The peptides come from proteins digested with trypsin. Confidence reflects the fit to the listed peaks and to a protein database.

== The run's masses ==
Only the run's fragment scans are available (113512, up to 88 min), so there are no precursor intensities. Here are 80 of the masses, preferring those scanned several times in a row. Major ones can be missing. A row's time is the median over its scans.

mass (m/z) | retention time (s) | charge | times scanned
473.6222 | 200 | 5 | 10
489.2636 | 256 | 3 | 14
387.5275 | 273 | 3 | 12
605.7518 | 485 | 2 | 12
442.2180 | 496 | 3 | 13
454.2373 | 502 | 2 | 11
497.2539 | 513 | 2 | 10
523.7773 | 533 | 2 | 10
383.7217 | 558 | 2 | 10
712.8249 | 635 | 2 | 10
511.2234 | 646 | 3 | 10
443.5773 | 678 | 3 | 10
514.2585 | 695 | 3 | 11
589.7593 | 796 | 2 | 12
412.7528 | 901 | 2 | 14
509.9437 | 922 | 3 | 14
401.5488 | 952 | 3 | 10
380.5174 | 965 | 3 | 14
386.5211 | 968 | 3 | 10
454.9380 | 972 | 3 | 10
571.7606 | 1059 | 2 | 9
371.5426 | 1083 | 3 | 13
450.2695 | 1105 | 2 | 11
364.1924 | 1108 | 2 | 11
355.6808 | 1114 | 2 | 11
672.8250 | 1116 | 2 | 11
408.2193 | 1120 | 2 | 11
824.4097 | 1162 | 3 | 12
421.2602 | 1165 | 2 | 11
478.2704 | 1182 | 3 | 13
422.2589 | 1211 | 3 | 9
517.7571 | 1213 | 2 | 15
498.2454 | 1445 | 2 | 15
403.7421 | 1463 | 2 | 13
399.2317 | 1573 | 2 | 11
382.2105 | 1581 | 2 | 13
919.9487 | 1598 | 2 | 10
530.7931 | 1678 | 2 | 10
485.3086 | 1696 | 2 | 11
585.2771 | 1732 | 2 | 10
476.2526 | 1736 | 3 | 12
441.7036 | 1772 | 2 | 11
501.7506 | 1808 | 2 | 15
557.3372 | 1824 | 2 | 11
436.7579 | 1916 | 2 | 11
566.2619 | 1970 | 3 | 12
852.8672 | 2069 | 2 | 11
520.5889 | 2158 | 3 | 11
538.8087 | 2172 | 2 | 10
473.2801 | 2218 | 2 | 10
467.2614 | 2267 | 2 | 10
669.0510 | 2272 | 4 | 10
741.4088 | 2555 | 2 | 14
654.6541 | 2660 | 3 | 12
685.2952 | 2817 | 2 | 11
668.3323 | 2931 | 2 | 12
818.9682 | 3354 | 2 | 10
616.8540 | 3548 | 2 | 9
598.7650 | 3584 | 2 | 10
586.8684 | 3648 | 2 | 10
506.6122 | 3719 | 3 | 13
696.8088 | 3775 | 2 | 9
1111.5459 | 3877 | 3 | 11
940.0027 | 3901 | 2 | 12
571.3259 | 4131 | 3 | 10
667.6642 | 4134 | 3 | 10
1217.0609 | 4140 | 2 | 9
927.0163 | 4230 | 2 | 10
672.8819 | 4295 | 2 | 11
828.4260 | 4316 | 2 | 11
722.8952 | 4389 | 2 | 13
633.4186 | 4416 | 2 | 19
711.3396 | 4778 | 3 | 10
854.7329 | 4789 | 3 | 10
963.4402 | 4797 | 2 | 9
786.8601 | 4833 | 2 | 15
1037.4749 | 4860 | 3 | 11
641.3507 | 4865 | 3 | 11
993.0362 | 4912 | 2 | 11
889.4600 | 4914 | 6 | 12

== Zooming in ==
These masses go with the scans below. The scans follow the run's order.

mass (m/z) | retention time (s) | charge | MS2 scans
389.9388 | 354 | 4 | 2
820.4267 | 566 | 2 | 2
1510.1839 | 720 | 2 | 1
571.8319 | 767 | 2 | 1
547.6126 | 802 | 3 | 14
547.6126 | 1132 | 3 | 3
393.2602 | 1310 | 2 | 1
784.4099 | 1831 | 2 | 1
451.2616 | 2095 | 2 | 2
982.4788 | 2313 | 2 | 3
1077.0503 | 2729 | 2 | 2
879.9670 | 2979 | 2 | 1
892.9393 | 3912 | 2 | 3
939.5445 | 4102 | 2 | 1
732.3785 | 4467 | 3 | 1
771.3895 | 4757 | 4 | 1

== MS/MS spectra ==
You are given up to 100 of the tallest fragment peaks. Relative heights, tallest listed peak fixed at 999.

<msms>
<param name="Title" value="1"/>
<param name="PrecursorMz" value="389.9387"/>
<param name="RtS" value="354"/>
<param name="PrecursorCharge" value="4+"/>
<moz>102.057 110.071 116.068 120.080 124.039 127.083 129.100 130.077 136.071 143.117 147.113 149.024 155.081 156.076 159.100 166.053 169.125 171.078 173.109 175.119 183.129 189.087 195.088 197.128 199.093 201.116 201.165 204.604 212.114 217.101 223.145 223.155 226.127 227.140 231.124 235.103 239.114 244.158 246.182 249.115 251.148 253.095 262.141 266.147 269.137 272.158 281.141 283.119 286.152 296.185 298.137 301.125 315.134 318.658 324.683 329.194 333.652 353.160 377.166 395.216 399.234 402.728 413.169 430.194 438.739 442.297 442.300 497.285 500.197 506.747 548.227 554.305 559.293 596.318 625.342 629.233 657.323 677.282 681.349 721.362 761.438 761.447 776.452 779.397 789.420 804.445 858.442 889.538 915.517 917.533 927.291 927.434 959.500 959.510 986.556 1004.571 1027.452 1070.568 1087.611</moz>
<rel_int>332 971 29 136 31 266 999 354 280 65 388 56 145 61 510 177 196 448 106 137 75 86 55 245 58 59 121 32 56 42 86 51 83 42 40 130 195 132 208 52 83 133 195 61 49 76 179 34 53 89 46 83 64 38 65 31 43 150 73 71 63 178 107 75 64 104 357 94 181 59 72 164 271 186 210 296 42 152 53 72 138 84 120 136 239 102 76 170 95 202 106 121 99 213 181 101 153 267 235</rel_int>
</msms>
Proposed peptide: KGEDVTHLYHDDK
ID confidence: 70%
Could also be: another sequence or form [30%]
Ion assignments: 110.071 = immonium H | 147.113 = y1 | 189.087 = y3++ | 262.141 = y2 | 298.137 = b3-NH3 | 377.166 = y3 | 413.169 = b4-NH3 | 430.194 = b4 | 677.282 = y5 | 927.434 = y7

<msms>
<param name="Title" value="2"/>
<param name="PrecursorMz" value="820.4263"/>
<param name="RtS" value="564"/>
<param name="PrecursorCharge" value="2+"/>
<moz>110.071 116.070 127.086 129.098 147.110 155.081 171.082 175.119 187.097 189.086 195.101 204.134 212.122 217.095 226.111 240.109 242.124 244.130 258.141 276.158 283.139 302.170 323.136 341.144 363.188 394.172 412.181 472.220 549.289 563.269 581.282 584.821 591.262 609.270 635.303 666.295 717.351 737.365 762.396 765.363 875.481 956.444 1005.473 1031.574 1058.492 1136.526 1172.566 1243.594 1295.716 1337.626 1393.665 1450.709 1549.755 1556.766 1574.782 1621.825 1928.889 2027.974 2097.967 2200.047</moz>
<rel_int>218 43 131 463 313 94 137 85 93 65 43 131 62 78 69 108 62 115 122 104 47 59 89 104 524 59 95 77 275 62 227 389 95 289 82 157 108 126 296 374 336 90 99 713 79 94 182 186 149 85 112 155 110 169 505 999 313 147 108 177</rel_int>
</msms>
Proposed peptide: ATNGGAHGVINVSVSEK
ID confidence: 99%
Could also be: none found
Ion assignments: 110.071 = immonium H | 147.110 = y1 | 155.081 = b2-H2O | 258.141 = y2-H2O | 276.158 = y2 | 363.188 = y3 | 472.220 = b6 | 549.289 = y5 | 581.282 = b13-NH3++ | 584.821 = y11++ | 591.262 = b7-H2O | 609.270 = b7 | 666.295 = b8 | 737.365 = a9 | 762.396 = y7 | 765.363 = b9 | 875.481 = y8 | 1031.574 = y10 | 1450.709 = y15-NH3

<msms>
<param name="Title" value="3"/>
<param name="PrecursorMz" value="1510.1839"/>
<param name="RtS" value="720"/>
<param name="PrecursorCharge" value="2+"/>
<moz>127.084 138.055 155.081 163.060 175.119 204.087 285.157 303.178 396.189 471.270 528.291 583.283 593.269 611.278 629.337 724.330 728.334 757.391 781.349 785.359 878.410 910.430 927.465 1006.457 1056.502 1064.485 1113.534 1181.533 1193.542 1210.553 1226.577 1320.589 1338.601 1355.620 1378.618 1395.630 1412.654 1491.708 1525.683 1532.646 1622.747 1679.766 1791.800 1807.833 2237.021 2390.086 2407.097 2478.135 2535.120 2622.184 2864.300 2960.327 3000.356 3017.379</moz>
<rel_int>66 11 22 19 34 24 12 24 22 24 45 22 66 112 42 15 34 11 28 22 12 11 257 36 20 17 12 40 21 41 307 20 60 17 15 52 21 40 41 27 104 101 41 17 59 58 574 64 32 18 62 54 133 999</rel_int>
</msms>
Proposed peptide: GPP[Oxidation]GAVGAP[Oxidation]GP[Oxidation]QGFQGP[Oxidation]AGEP[Oxidation]GEP[Oxidation]GQTGPAGAR
ID confidence: 35%
Could also be: another sequence or form [65%]
Ion assignments: 155.081 = b2 | 175.119 = y1 | 285.157 = int. GAVG | 303.178 = y3 | 396.189 = b5 | 471.270 = y5 | 528.291 = y6 | 629.337 = y7 | 757.391 = y8 | 910.430 = y10-NH3 | 927.465 = y10 | 1056.502 = y11 | 1113.534 = y12 | 1226.577 = y13 | 1338.601 = y14-NH3 | 1355.620 = y14 | 1395.630 = y15-NH3 | 1412.654 = y15

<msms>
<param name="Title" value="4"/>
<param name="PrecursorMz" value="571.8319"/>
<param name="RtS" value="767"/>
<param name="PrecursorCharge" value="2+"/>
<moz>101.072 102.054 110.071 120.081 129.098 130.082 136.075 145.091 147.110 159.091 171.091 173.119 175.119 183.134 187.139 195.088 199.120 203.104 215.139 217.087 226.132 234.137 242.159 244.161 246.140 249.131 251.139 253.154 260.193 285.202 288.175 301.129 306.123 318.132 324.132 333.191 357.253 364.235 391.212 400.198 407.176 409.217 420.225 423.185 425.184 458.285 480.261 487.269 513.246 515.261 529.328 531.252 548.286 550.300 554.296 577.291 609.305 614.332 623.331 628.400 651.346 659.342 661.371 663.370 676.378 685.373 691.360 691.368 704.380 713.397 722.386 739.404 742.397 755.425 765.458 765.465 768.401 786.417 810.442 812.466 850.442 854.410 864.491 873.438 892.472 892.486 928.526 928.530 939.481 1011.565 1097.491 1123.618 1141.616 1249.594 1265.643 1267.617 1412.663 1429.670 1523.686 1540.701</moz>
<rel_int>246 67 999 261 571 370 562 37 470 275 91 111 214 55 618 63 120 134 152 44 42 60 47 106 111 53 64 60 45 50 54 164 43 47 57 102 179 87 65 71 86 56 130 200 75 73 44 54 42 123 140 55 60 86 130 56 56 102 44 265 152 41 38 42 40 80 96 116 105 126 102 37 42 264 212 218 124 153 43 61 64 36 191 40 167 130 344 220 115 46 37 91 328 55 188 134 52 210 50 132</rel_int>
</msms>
Proposed peptide: TIYHVATPLK
ID confidence: 99%
Could also be: none found
Ion assignments: 110.071 = immonium H | 136.075 = immonium Y | 147.110 = y1 | 215.139 = b2 | 260.193 = y2 | 357.253 = y3 | 400.198 = int. YHV | 409.217 = int. HVAT | 487.269 = a4 | 515.261 = b4 | 529.328 = y5 | 614.332 = b5 | 628.400 = y6 | 685.373 = b6 | 765.465 = y7 | 768.401 = b7-H2O | 786.417 = b7 | 928.526 = y8

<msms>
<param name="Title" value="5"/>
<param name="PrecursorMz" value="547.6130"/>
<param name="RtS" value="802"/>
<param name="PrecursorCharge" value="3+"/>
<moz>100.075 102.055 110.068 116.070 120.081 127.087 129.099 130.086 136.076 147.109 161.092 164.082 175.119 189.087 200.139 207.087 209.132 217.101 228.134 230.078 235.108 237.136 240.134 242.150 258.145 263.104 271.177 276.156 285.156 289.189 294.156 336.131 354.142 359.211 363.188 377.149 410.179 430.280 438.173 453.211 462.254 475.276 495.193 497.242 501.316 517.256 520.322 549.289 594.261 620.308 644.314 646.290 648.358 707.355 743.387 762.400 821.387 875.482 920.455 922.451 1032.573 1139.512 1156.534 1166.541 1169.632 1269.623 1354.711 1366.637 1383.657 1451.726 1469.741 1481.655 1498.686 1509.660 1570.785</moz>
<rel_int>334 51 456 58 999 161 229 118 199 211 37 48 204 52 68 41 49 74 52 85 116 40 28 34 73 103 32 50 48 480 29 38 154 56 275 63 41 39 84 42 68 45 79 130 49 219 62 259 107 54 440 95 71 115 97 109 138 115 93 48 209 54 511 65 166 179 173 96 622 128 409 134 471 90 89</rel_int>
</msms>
Relative to scan 2, this peptide measures about 0.98 Da heavier. Shared peaks include scan 2's y2, y3, y5, y7 and y8.
Proposed peptide: ATN[Deamidated]GGAHGVINVSVSEK
ID confidence: 55%
Could also be: another sequence or form [45%]
Ion assignments: 102.055 = immonium E | 130.086 = y1-NH3 | 258.145 = y2-H2O | 276.156 = y2 | 363.188 = y3 | 462.254 = y4 | 497.242 = b11++ | 549.289 = y5 | 648.358 = y6 | 762.400 = y7 | 875.482 = y8 | 1451.726 = y15-NH3

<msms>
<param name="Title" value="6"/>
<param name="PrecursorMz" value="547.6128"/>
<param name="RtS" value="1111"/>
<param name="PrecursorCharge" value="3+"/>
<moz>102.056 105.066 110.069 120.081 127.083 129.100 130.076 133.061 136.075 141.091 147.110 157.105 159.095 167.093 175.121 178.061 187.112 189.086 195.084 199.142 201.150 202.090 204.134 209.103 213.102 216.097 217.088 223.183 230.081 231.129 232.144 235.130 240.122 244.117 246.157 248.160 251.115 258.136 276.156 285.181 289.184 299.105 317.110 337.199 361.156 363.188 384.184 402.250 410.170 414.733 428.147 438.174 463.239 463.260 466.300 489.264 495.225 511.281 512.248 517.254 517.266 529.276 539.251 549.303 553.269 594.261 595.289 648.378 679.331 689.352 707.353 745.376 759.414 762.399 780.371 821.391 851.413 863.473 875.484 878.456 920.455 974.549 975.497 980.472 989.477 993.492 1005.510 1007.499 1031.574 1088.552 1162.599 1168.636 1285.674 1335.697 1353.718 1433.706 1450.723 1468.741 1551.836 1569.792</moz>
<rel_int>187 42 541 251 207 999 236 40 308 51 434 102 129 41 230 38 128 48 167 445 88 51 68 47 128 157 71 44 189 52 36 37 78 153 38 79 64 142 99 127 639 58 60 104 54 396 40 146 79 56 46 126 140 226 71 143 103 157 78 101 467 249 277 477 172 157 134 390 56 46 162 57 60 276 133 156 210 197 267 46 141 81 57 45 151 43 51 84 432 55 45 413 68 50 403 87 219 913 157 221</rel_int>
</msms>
Relative to scan 2, this peptide measures about 0.98 Da heavier. Shared peaks include scan 2's y1, y2, y3, y7, y8 and y10.
Proposed peptide: ATN[Deamidated]GGAHGVINVSVSEK
ID confidence: 90%
Could also be: none found
Ion assignments: 102.056 = immonium E | 147.110 = y1 | 276.156 = y2 | 363.188 = y3 | 745.376 = y7-NH3 | 762.399 = y7 | 875.484 = y8 | 974.549 = y9 | 1031.574 = y10 | 1168.636 = y11 | 1335.697 = y14-H2O | 1353.718 = y14 | 1450.723 = y15-H2O | 1468.741 = y15 | 1569.792 = y16

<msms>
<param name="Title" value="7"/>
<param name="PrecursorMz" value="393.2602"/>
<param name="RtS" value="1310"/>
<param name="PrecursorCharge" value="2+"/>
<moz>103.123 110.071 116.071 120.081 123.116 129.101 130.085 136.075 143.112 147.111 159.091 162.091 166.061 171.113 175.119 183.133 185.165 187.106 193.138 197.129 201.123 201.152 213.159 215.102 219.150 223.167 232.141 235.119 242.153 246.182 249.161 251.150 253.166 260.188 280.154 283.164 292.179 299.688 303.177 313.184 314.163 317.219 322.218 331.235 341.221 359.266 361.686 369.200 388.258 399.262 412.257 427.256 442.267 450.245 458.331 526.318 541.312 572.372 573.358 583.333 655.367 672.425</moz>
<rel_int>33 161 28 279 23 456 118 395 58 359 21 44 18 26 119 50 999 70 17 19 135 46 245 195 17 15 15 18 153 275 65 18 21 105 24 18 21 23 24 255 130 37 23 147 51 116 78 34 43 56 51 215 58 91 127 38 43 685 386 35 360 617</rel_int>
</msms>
Proposed peptide: IVDVLVK
ID confidence: 99%
Could also be: none found
Ion assignments: 129.101 = y1-H2O | 130.085 = y1-NH3 | 147.111 = y1 | 185.165 = a2 | 187.106 = int. VD-CO | 213.159 = b2 | 215.102 = int. VD | 246.182 = y2 | 359.266 = y3 | 399.262 = a4 | 427.256 = b4 | 458.331 = y4 | 573.358 = y5 | 672.425 = y6

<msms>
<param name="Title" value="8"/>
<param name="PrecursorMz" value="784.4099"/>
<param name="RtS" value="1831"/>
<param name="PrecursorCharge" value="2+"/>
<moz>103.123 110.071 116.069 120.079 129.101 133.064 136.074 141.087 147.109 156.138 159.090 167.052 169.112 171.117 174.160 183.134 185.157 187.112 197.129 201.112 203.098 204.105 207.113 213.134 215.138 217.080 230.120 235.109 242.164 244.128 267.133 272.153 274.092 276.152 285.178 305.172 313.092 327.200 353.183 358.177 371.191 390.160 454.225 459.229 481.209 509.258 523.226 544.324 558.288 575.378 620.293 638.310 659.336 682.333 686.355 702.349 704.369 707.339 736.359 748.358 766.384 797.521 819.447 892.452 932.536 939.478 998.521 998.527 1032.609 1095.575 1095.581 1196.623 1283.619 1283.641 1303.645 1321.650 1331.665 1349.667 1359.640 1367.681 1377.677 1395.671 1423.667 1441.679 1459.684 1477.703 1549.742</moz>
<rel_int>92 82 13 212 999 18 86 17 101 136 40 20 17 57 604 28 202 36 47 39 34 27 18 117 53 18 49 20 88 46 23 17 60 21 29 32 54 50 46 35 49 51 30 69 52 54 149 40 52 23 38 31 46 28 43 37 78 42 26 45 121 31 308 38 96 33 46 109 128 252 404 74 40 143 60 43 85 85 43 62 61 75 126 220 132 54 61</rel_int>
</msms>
Proposed peptide: ELQTPPLEDQLQR selected as M+1
ID confidence: 60%
Could also be: another sequence or form [40%]
Ion assignments: 215.138 = a2 | 353.183 = b3-H2O | 371.191 = b3 | 454.225 = b4-H2O | 544.324 = y4 | 659.336 = y5 | 998.527 = y8 | 1095.581 = y9 | 1196.623 = y10

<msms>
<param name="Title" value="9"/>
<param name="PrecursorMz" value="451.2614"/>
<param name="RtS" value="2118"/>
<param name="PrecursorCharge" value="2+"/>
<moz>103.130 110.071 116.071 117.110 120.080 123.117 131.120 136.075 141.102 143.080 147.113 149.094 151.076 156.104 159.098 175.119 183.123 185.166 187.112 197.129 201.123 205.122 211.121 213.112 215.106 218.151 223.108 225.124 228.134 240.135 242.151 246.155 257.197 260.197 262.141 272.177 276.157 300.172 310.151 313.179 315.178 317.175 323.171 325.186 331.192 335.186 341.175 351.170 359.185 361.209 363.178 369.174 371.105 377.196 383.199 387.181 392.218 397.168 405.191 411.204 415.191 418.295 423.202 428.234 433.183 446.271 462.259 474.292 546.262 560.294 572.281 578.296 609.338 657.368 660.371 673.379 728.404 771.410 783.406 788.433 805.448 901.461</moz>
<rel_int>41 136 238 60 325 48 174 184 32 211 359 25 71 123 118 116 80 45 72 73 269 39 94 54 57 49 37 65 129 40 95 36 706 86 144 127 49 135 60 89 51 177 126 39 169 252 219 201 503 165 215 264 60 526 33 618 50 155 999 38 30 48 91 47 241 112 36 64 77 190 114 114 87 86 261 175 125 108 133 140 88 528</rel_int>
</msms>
Proposed peptide: LQWLVDK
ID confidence: 90%
Could also be: none found
Ion assignments: 147.113 = y1 | 225.124 = b2-NH3 | 242.151 = b2 | 262.141 = y2 | 361.209 = y3 | 411.204 = b3-NH3 | 428.234 = b3 | 474.292 = y4 | 660.371 = y5 | 771.410 = y6-NH3 | 788.433 = y6

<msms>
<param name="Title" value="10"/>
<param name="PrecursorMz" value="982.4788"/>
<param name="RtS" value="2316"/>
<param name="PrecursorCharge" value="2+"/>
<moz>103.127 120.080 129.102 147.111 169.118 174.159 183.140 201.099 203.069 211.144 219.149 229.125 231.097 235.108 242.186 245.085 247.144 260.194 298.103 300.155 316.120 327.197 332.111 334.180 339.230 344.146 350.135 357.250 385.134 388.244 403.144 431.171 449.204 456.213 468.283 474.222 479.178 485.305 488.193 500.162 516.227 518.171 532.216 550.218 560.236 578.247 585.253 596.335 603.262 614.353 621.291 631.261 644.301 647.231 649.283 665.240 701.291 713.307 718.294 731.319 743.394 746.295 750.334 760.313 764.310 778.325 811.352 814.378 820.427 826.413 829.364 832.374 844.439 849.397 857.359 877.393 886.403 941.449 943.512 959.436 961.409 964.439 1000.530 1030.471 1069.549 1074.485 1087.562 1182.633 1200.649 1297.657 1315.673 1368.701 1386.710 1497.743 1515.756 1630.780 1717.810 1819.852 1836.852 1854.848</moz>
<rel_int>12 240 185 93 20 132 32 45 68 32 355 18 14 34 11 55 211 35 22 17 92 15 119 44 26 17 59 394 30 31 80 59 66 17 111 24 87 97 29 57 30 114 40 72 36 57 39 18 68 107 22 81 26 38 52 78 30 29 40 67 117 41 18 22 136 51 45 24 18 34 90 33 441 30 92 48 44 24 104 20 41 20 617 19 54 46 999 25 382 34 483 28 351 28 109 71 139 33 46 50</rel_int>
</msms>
Proposed peptide: VFSDEADLSGVTEEQPLK
ID confidence: 99%
Could also be: none found
Ion assignments: 120.080 = immonium F | 129.102 = y1-H2O | 147.111 = y1 | 211.144 = int. PL | 219.149 = a2 | 231.097 = int. TE | 235.108 = int. FS | 242.186 = y2-H2O | 247.144 = b2 | 260.194 = y2 | 300.155 = int. ADL | 332.111 = int. SDE | 334.180 = b3 | 350.135 = int. FSD | 357.250 = y3 | 403.144 = int. SDEA | 449.204 = b4 | 468.283 = y4-NH3 | 479.178 = int. FSDE | 485.305 = y4 | 560.236 = b5-H2O | 578.247 = b5 | 596.335 = y5-H2O | 614.353 = y5 | 621.291 = a6 | 649.283 = b6 | 743.394 = y6 | 746.295 = b7-H2O | 764.310 = b7 | 844.439 = y7 | 849.397 = a8 | 877.393 = b8 | 943.512 = y8 | 1000.530 = y9 | 1069.549 = y10-H2O | 1087.562 = y10 | 1182.633 = y11-H2O | 1200.649 = y11 | 1297.657 = y12-H2O | 1315.673 = y12 | 1368.701 = y13-H2O | 1386.710 = y13 | 1497.743 = y14-H2O | 1515.756 = y14 | 1630.780 = y15 | 1717.810 = y16

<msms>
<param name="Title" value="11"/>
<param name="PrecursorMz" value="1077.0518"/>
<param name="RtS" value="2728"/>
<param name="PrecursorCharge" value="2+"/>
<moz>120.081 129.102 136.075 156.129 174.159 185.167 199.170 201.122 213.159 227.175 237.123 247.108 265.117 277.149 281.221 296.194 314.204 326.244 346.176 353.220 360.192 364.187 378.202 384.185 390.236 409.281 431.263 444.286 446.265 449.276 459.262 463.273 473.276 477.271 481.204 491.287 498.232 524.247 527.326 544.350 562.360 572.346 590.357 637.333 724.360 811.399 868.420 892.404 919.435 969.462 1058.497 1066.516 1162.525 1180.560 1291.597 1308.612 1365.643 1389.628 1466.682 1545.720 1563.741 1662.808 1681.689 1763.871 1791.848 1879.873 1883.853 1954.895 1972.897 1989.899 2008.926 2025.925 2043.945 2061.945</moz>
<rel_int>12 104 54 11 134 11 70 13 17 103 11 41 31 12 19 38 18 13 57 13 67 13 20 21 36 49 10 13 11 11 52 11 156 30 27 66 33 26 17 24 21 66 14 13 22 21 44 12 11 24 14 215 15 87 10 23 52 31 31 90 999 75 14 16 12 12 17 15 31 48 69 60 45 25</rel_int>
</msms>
Proposed peptide: LLYTVPTGQNPTGSSLSFDR
ID confidence: 99%
Could also be: none found
Ion assignments: 120.081 = immonium F | 136.075 = immonium Y | 201.122 = int. TV | 227.175 = b2 | 237.123 = int. YT-CO | 247.108 = int. YT-H2O | 265.117 = int. YT | 346.176 = int. YTV-H2O | 360.192 = int. LYT-H2O | 364.187 = int. YTV | 378.202 = int. LYT | 390.236 = b3 | 473.276 = b4-H2O | 477.271 = int. LYTV | 491.287 = b4 | 498.232 = int. PTGQN | 524.247 = y4 | 562.360 = a5 | 572.346 = b5-H2O | 590.357 = b5 | 637.333 = y5 | 724.360 = y6 | 811.399 = y7 | 868.420 = y8 | 969.462 = y9 | 1066.516 = y10 | 1180.560 = y11 | 1291.597 = y12-NH3 | 1308.612 = y12 | 1365.643 = y13 | 1466.682 = y14 | 1545.720 = y15-H2O | 1563.741 = y15 | 1662.808 = y16 | 1763.871 = y17

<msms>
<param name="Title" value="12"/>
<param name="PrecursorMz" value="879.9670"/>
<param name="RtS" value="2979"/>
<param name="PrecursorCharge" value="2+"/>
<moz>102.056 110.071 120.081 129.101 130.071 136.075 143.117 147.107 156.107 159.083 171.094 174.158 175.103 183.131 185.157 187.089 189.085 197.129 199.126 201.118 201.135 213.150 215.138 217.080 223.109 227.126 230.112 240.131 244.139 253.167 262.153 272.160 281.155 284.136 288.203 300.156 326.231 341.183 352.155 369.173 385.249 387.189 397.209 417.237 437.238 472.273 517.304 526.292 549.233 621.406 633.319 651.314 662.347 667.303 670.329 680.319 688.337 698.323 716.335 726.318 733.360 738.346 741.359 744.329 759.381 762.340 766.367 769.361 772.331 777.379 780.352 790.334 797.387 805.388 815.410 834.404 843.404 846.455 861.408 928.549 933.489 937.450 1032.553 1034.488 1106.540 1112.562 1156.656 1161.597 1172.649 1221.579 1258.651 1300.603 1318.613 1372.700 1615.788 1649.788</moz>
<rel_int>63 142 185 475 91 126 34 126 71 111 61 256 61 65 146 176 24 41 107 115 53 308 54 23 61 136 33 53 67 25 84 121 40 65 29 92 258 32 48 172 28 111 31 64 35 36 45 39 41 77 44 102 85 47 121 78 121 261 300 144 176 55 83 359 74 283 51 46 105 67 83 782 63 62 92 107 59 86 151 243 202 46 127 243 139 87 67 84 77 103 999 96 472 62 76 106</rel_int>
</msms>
Proposed peptide: GELSLPEVSLSEEQIK selected as M+1
ID confidence: 99%
Could also be: none found
Ion assignments: 102.056 = immonium E | 129.101 = y1-H2O | 272.160 = a3 | 300.156 = b3 | 369.173 = b4-H2O | 387.189 = b4 | 517.304 = y4 | 716.335 = y6-NH3 | 733.360 = y6 | 846.455 = y7 | 933.489 = y8 | 1032.553 = y9 | 1112.562 = b11 | 1161.597 = y10 | 1258.651 = y11

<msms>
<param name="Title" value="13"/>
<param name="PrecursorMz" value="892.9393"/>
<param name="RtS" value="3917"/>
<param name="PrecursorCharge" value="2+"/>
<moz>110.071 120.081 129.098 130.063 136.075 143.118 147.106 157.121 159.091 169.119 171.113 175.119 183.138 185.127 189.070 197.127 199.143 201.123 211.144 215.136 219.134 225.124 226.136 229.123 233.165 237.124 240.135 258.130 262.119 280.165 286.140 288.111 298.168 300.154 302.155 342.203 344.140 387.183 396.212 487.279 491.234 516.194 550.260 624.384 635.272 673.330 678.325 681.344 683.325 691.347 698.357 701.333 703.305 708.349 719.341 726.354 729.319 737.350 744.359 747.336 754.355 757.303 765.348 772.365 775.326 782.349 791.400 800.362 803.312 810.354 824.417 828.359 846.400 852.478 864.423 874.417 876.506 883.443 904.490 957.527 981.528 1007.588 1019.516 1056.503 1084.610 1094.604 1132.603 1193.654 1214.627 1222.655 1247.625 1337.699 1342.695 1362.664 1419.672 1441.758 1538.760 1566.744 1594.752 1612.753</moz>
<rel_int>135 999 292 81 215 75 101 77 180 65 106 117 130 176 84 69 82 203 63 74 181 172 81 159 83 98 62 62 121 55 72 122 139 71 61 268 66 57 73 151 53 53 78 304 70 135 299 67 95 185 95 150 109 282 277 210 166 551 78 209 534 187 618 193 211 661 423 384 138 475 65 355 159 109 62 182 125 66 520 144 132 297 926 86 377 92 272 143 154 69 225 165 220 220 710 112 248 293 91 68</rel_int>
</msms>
Proposed peptide: RTEYQLLDIDDGFLS
ID confidence: 99%
Could also be: none found
Ion assignments: 120.081 = immonium F | 136.075 = immonium Y | 201.123 = y2-H2O | 219.134 = y2 | 342.203 = int. LLD | 550.260 = b4 | 635.272 = y6-H2O | 678.325 = b5 | 701.333 = b12-H2O++ | 791.400 = b6 | 904.490 = b7 | 1019.516 = b8 | 1132.603 = b9 | 1247.625 = b10 | 1362.664 = b11 | 1419.672 = b12 | 1566.744 = b13

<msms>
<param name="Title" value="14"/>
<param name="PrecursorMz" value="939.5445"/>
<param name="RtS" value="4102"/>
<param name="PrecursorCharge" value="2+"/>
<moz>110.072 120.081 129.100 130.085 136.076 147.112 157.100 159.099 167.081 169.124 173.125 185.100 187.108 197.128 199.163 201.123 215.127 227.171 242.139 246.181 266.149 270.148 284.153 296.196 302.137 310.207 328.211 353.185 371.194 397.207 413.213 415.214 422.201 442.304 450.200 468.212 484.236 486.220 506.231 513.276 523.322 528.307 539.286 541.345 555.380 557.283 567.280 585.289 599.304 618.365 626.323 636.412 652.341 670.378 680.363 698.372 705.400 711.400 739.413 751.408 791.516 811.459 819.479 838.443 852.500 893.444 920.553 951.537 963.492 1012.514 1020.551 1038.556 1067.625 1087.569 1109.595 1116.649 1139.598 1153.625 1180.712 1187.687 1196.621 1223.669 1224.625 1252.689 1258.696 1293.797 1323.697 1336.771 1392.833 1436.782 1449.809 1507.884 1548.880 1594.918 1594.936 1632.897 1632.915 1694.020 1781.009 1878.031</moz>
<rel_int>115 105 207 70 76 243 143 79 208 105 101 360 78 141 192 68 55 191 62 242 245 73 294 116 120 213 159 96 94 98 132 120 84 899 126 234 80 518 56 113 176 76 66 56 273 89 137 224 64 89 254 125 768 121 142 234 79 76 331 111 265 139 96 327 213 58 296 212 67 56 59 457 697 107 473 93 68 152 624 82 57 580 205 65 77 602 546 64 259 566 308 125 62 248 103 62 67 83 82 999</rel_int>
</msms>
Proposed peptide: PSVSDVLLFEHVLPVVK
ID confidence: 99%
Could also be: none found
Ion assignments: 110.072 = immonium H | 120.081 = immonium F | 130.085 = y1-NH3 | 147.112 = y1 | 157.100 = a2 | 167.081 = b2-H2O | 187.108 = int. SV | 197.128 = int. PV | 246.181 = y2 | 266.149 = b3-H2O | 296.196 = int. PVV | 302.137 = int. VSD | 353.185 = b4-H2O | 371.194 = b4 | 442.304 = y4 | 468.212 = b5-H2O | 486.220 = b5 | 567.280 = b6-H2O | 585.289 = b6 | 670.378 = a7 | 680.363 = b7-H2O | 698.372 = b7 | 791.516 = y7 | 811.459 = b8 | 920.553 = y8 | 1067.625 = y9 | 1087.569 = b10 | 1180.712 = y10 | 1224.625 = b11 | 1293.797 = y11 | 1323.697 = b12 | 1436.782 = b13 | 1507.884 = y13 | 1594.918 = y14 | 1632.897 = b15 | 1781.009 = y16

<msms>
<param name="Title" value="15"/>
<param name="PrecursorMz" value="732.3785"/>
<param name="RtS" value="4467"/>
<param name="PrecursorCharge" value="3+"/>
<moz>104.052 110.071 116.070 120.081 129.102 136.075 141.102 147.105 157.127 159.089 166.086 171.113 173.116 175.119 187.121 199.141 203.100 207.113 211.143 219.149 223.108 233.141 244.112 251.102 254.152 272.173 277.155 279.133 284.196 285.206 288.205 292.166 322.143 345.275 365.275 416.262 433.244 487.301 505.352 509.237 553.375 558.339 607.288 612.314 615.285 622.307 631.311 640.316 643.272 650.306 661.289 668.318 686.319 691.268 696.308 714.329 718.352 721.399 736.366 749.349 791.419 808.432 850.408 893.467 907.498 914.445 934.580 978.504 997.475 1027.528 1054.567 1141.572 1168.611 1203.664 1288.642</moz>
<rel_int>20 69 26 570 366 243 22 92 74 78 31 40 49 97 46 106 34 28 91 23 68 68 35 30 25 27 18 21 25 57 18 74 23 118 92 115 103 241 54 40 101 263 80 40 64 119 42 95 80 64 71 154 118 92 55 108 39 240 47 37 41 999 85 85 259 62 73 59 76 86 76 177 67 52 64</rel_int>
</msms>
Proposed peptide: YKPYGGTFLNFVSYAAGALR
ID confidence: 99%
Could also be: none found
Ion assignments: 120.081 = immonium F | 136.075 = immonium Y | 175.119 = y1 | 223.108 = int. SY-CO | 251.102 = int. SY | 288.205 = y2 | 292.166 = b2 | 322.143 = int. SYA | 416.262 = y4 | 487.301 = y5 | 558.339 = y6 | 721.399 = y7 | 791.419 = y8-NH3 | 808.432 = y8 | 907.498 = y9 | 914.445 = b8 | 1027.528 = b9 | 1054.567 = y10 | 1141.572 = b10 | 1168.611 = y11 | 1288.642 = b11

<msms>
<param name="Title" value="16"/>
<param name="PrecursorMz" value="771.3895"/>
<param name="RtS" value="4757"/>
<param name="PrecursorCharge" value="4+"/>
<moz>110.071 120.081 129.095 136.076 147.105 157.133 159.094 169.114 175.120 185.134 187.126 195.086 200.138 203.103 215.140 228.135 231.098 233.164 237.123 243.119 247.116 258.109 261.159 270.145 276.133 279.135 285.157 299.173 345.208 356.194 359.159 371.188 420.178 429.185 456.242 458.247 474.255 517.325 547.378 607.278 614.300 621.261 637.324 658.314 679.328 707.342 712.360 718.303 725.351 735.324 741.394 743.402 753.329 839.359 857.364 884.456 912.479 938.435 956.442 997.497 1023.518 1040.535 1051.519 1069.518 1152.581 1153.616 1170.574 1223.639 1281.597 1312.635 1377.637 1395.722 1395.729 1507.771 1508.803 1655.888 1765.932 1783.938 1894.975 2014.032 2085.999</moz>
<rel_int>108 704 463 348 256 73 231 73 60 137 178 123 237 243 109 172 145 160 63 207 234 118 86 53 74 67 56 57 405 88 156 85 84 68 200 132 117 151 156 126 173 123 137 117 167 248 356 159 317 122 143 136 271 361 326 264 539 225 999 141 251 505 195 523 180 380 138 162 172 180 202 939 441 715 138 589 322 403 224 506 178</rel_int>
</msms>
Proposed peptide: KYADEYSVLTEQFIGNALQSITHEPTK
ID confidence: 99%
Could also be: none found
Ion assignments: 110.071 = immonium H | 120.081 = immonium F | 136.076 = immonium Y | 203.103 = int. TE-CO | 215.140 = int. LT | 231.098 = int. TE | 233.164 = int. FI-CO | 258.109 = int. EQ | 261.159 = int. FI | 276.133 = int. QF | 285.157 = int. IGN | 299.173 = int. NAL | 345.208 = y3 | 356.194 = int. IGNA | 420.178 = b7-H2O++ | 429.185 = b7++ | 456.242 = y4-H2O | 474.255 = y4 | 607.278 = b5 | 712.360 = y6 | 839.359 = b7-H2O | 857.364 = b7 | 912.479 = y8 | 938.435 = b8-H2O | 956.442 = b8 | 1023.518 = y9-NH3 | 1040.535 = y9 | 1051.519 = b9-H2O | 1069.518 = b9 | 1153.616 = y10 | 1170.574 = b10 | 1281.597 = b11-H2O | 1395.722 = y13 | 1508.803 = y14 | 1655.888 = y15 | 1765.932 = y16-H2O | 1783.938 = y16 | 1894.975 = y17-H2O | 2014.032 = y18

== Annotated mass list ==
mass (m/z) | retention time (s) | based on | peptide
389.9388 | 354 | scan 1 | KGEDVTHLYHDDK (uncertain)
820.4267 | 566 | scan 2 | ATNGGAHGVINVSVSEK
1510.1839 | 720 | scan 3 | GPP[Oxidation]GAVGAP[Oxidation]GP[Oxidation]QGFQGP[Oxidation]AGEP[Oxidation]GEP[Oxidation]GQTGPAGAR (only a guess)
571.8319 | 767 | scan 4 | TIYHVATPLK
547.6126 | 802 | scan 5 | ATN[Deamidated]GGAHGVINVSVSEK (uncertain)
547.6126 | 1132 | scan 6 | ATN[Deamidated]GGAHGVINVSVSEK
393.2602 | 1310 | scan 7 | IVDVLVK
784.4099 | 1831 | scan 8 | ELQTPPLEDQLQR selected as M+1 (uncertain)
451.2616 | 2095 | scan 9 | LQWLVDK
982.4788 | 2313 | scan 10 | VFSDEADLSGVTEEQPLK
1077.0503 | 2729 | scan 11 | LLYTVPTGQNPTGSSLSFDR
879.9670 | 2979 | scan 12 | GELSLPEVSLSEEQIK selected as M+1
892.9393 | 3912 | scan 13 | RTEYQLLDIDDGFLS
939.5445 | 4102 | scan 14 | PSVSDVLLFEHVLPVVK
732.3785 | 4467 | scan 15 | YKPYGGTFLNFVSYAAGALR
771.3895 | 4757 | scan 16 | KYADEYSVLTEQFIGNALQSITHEPTK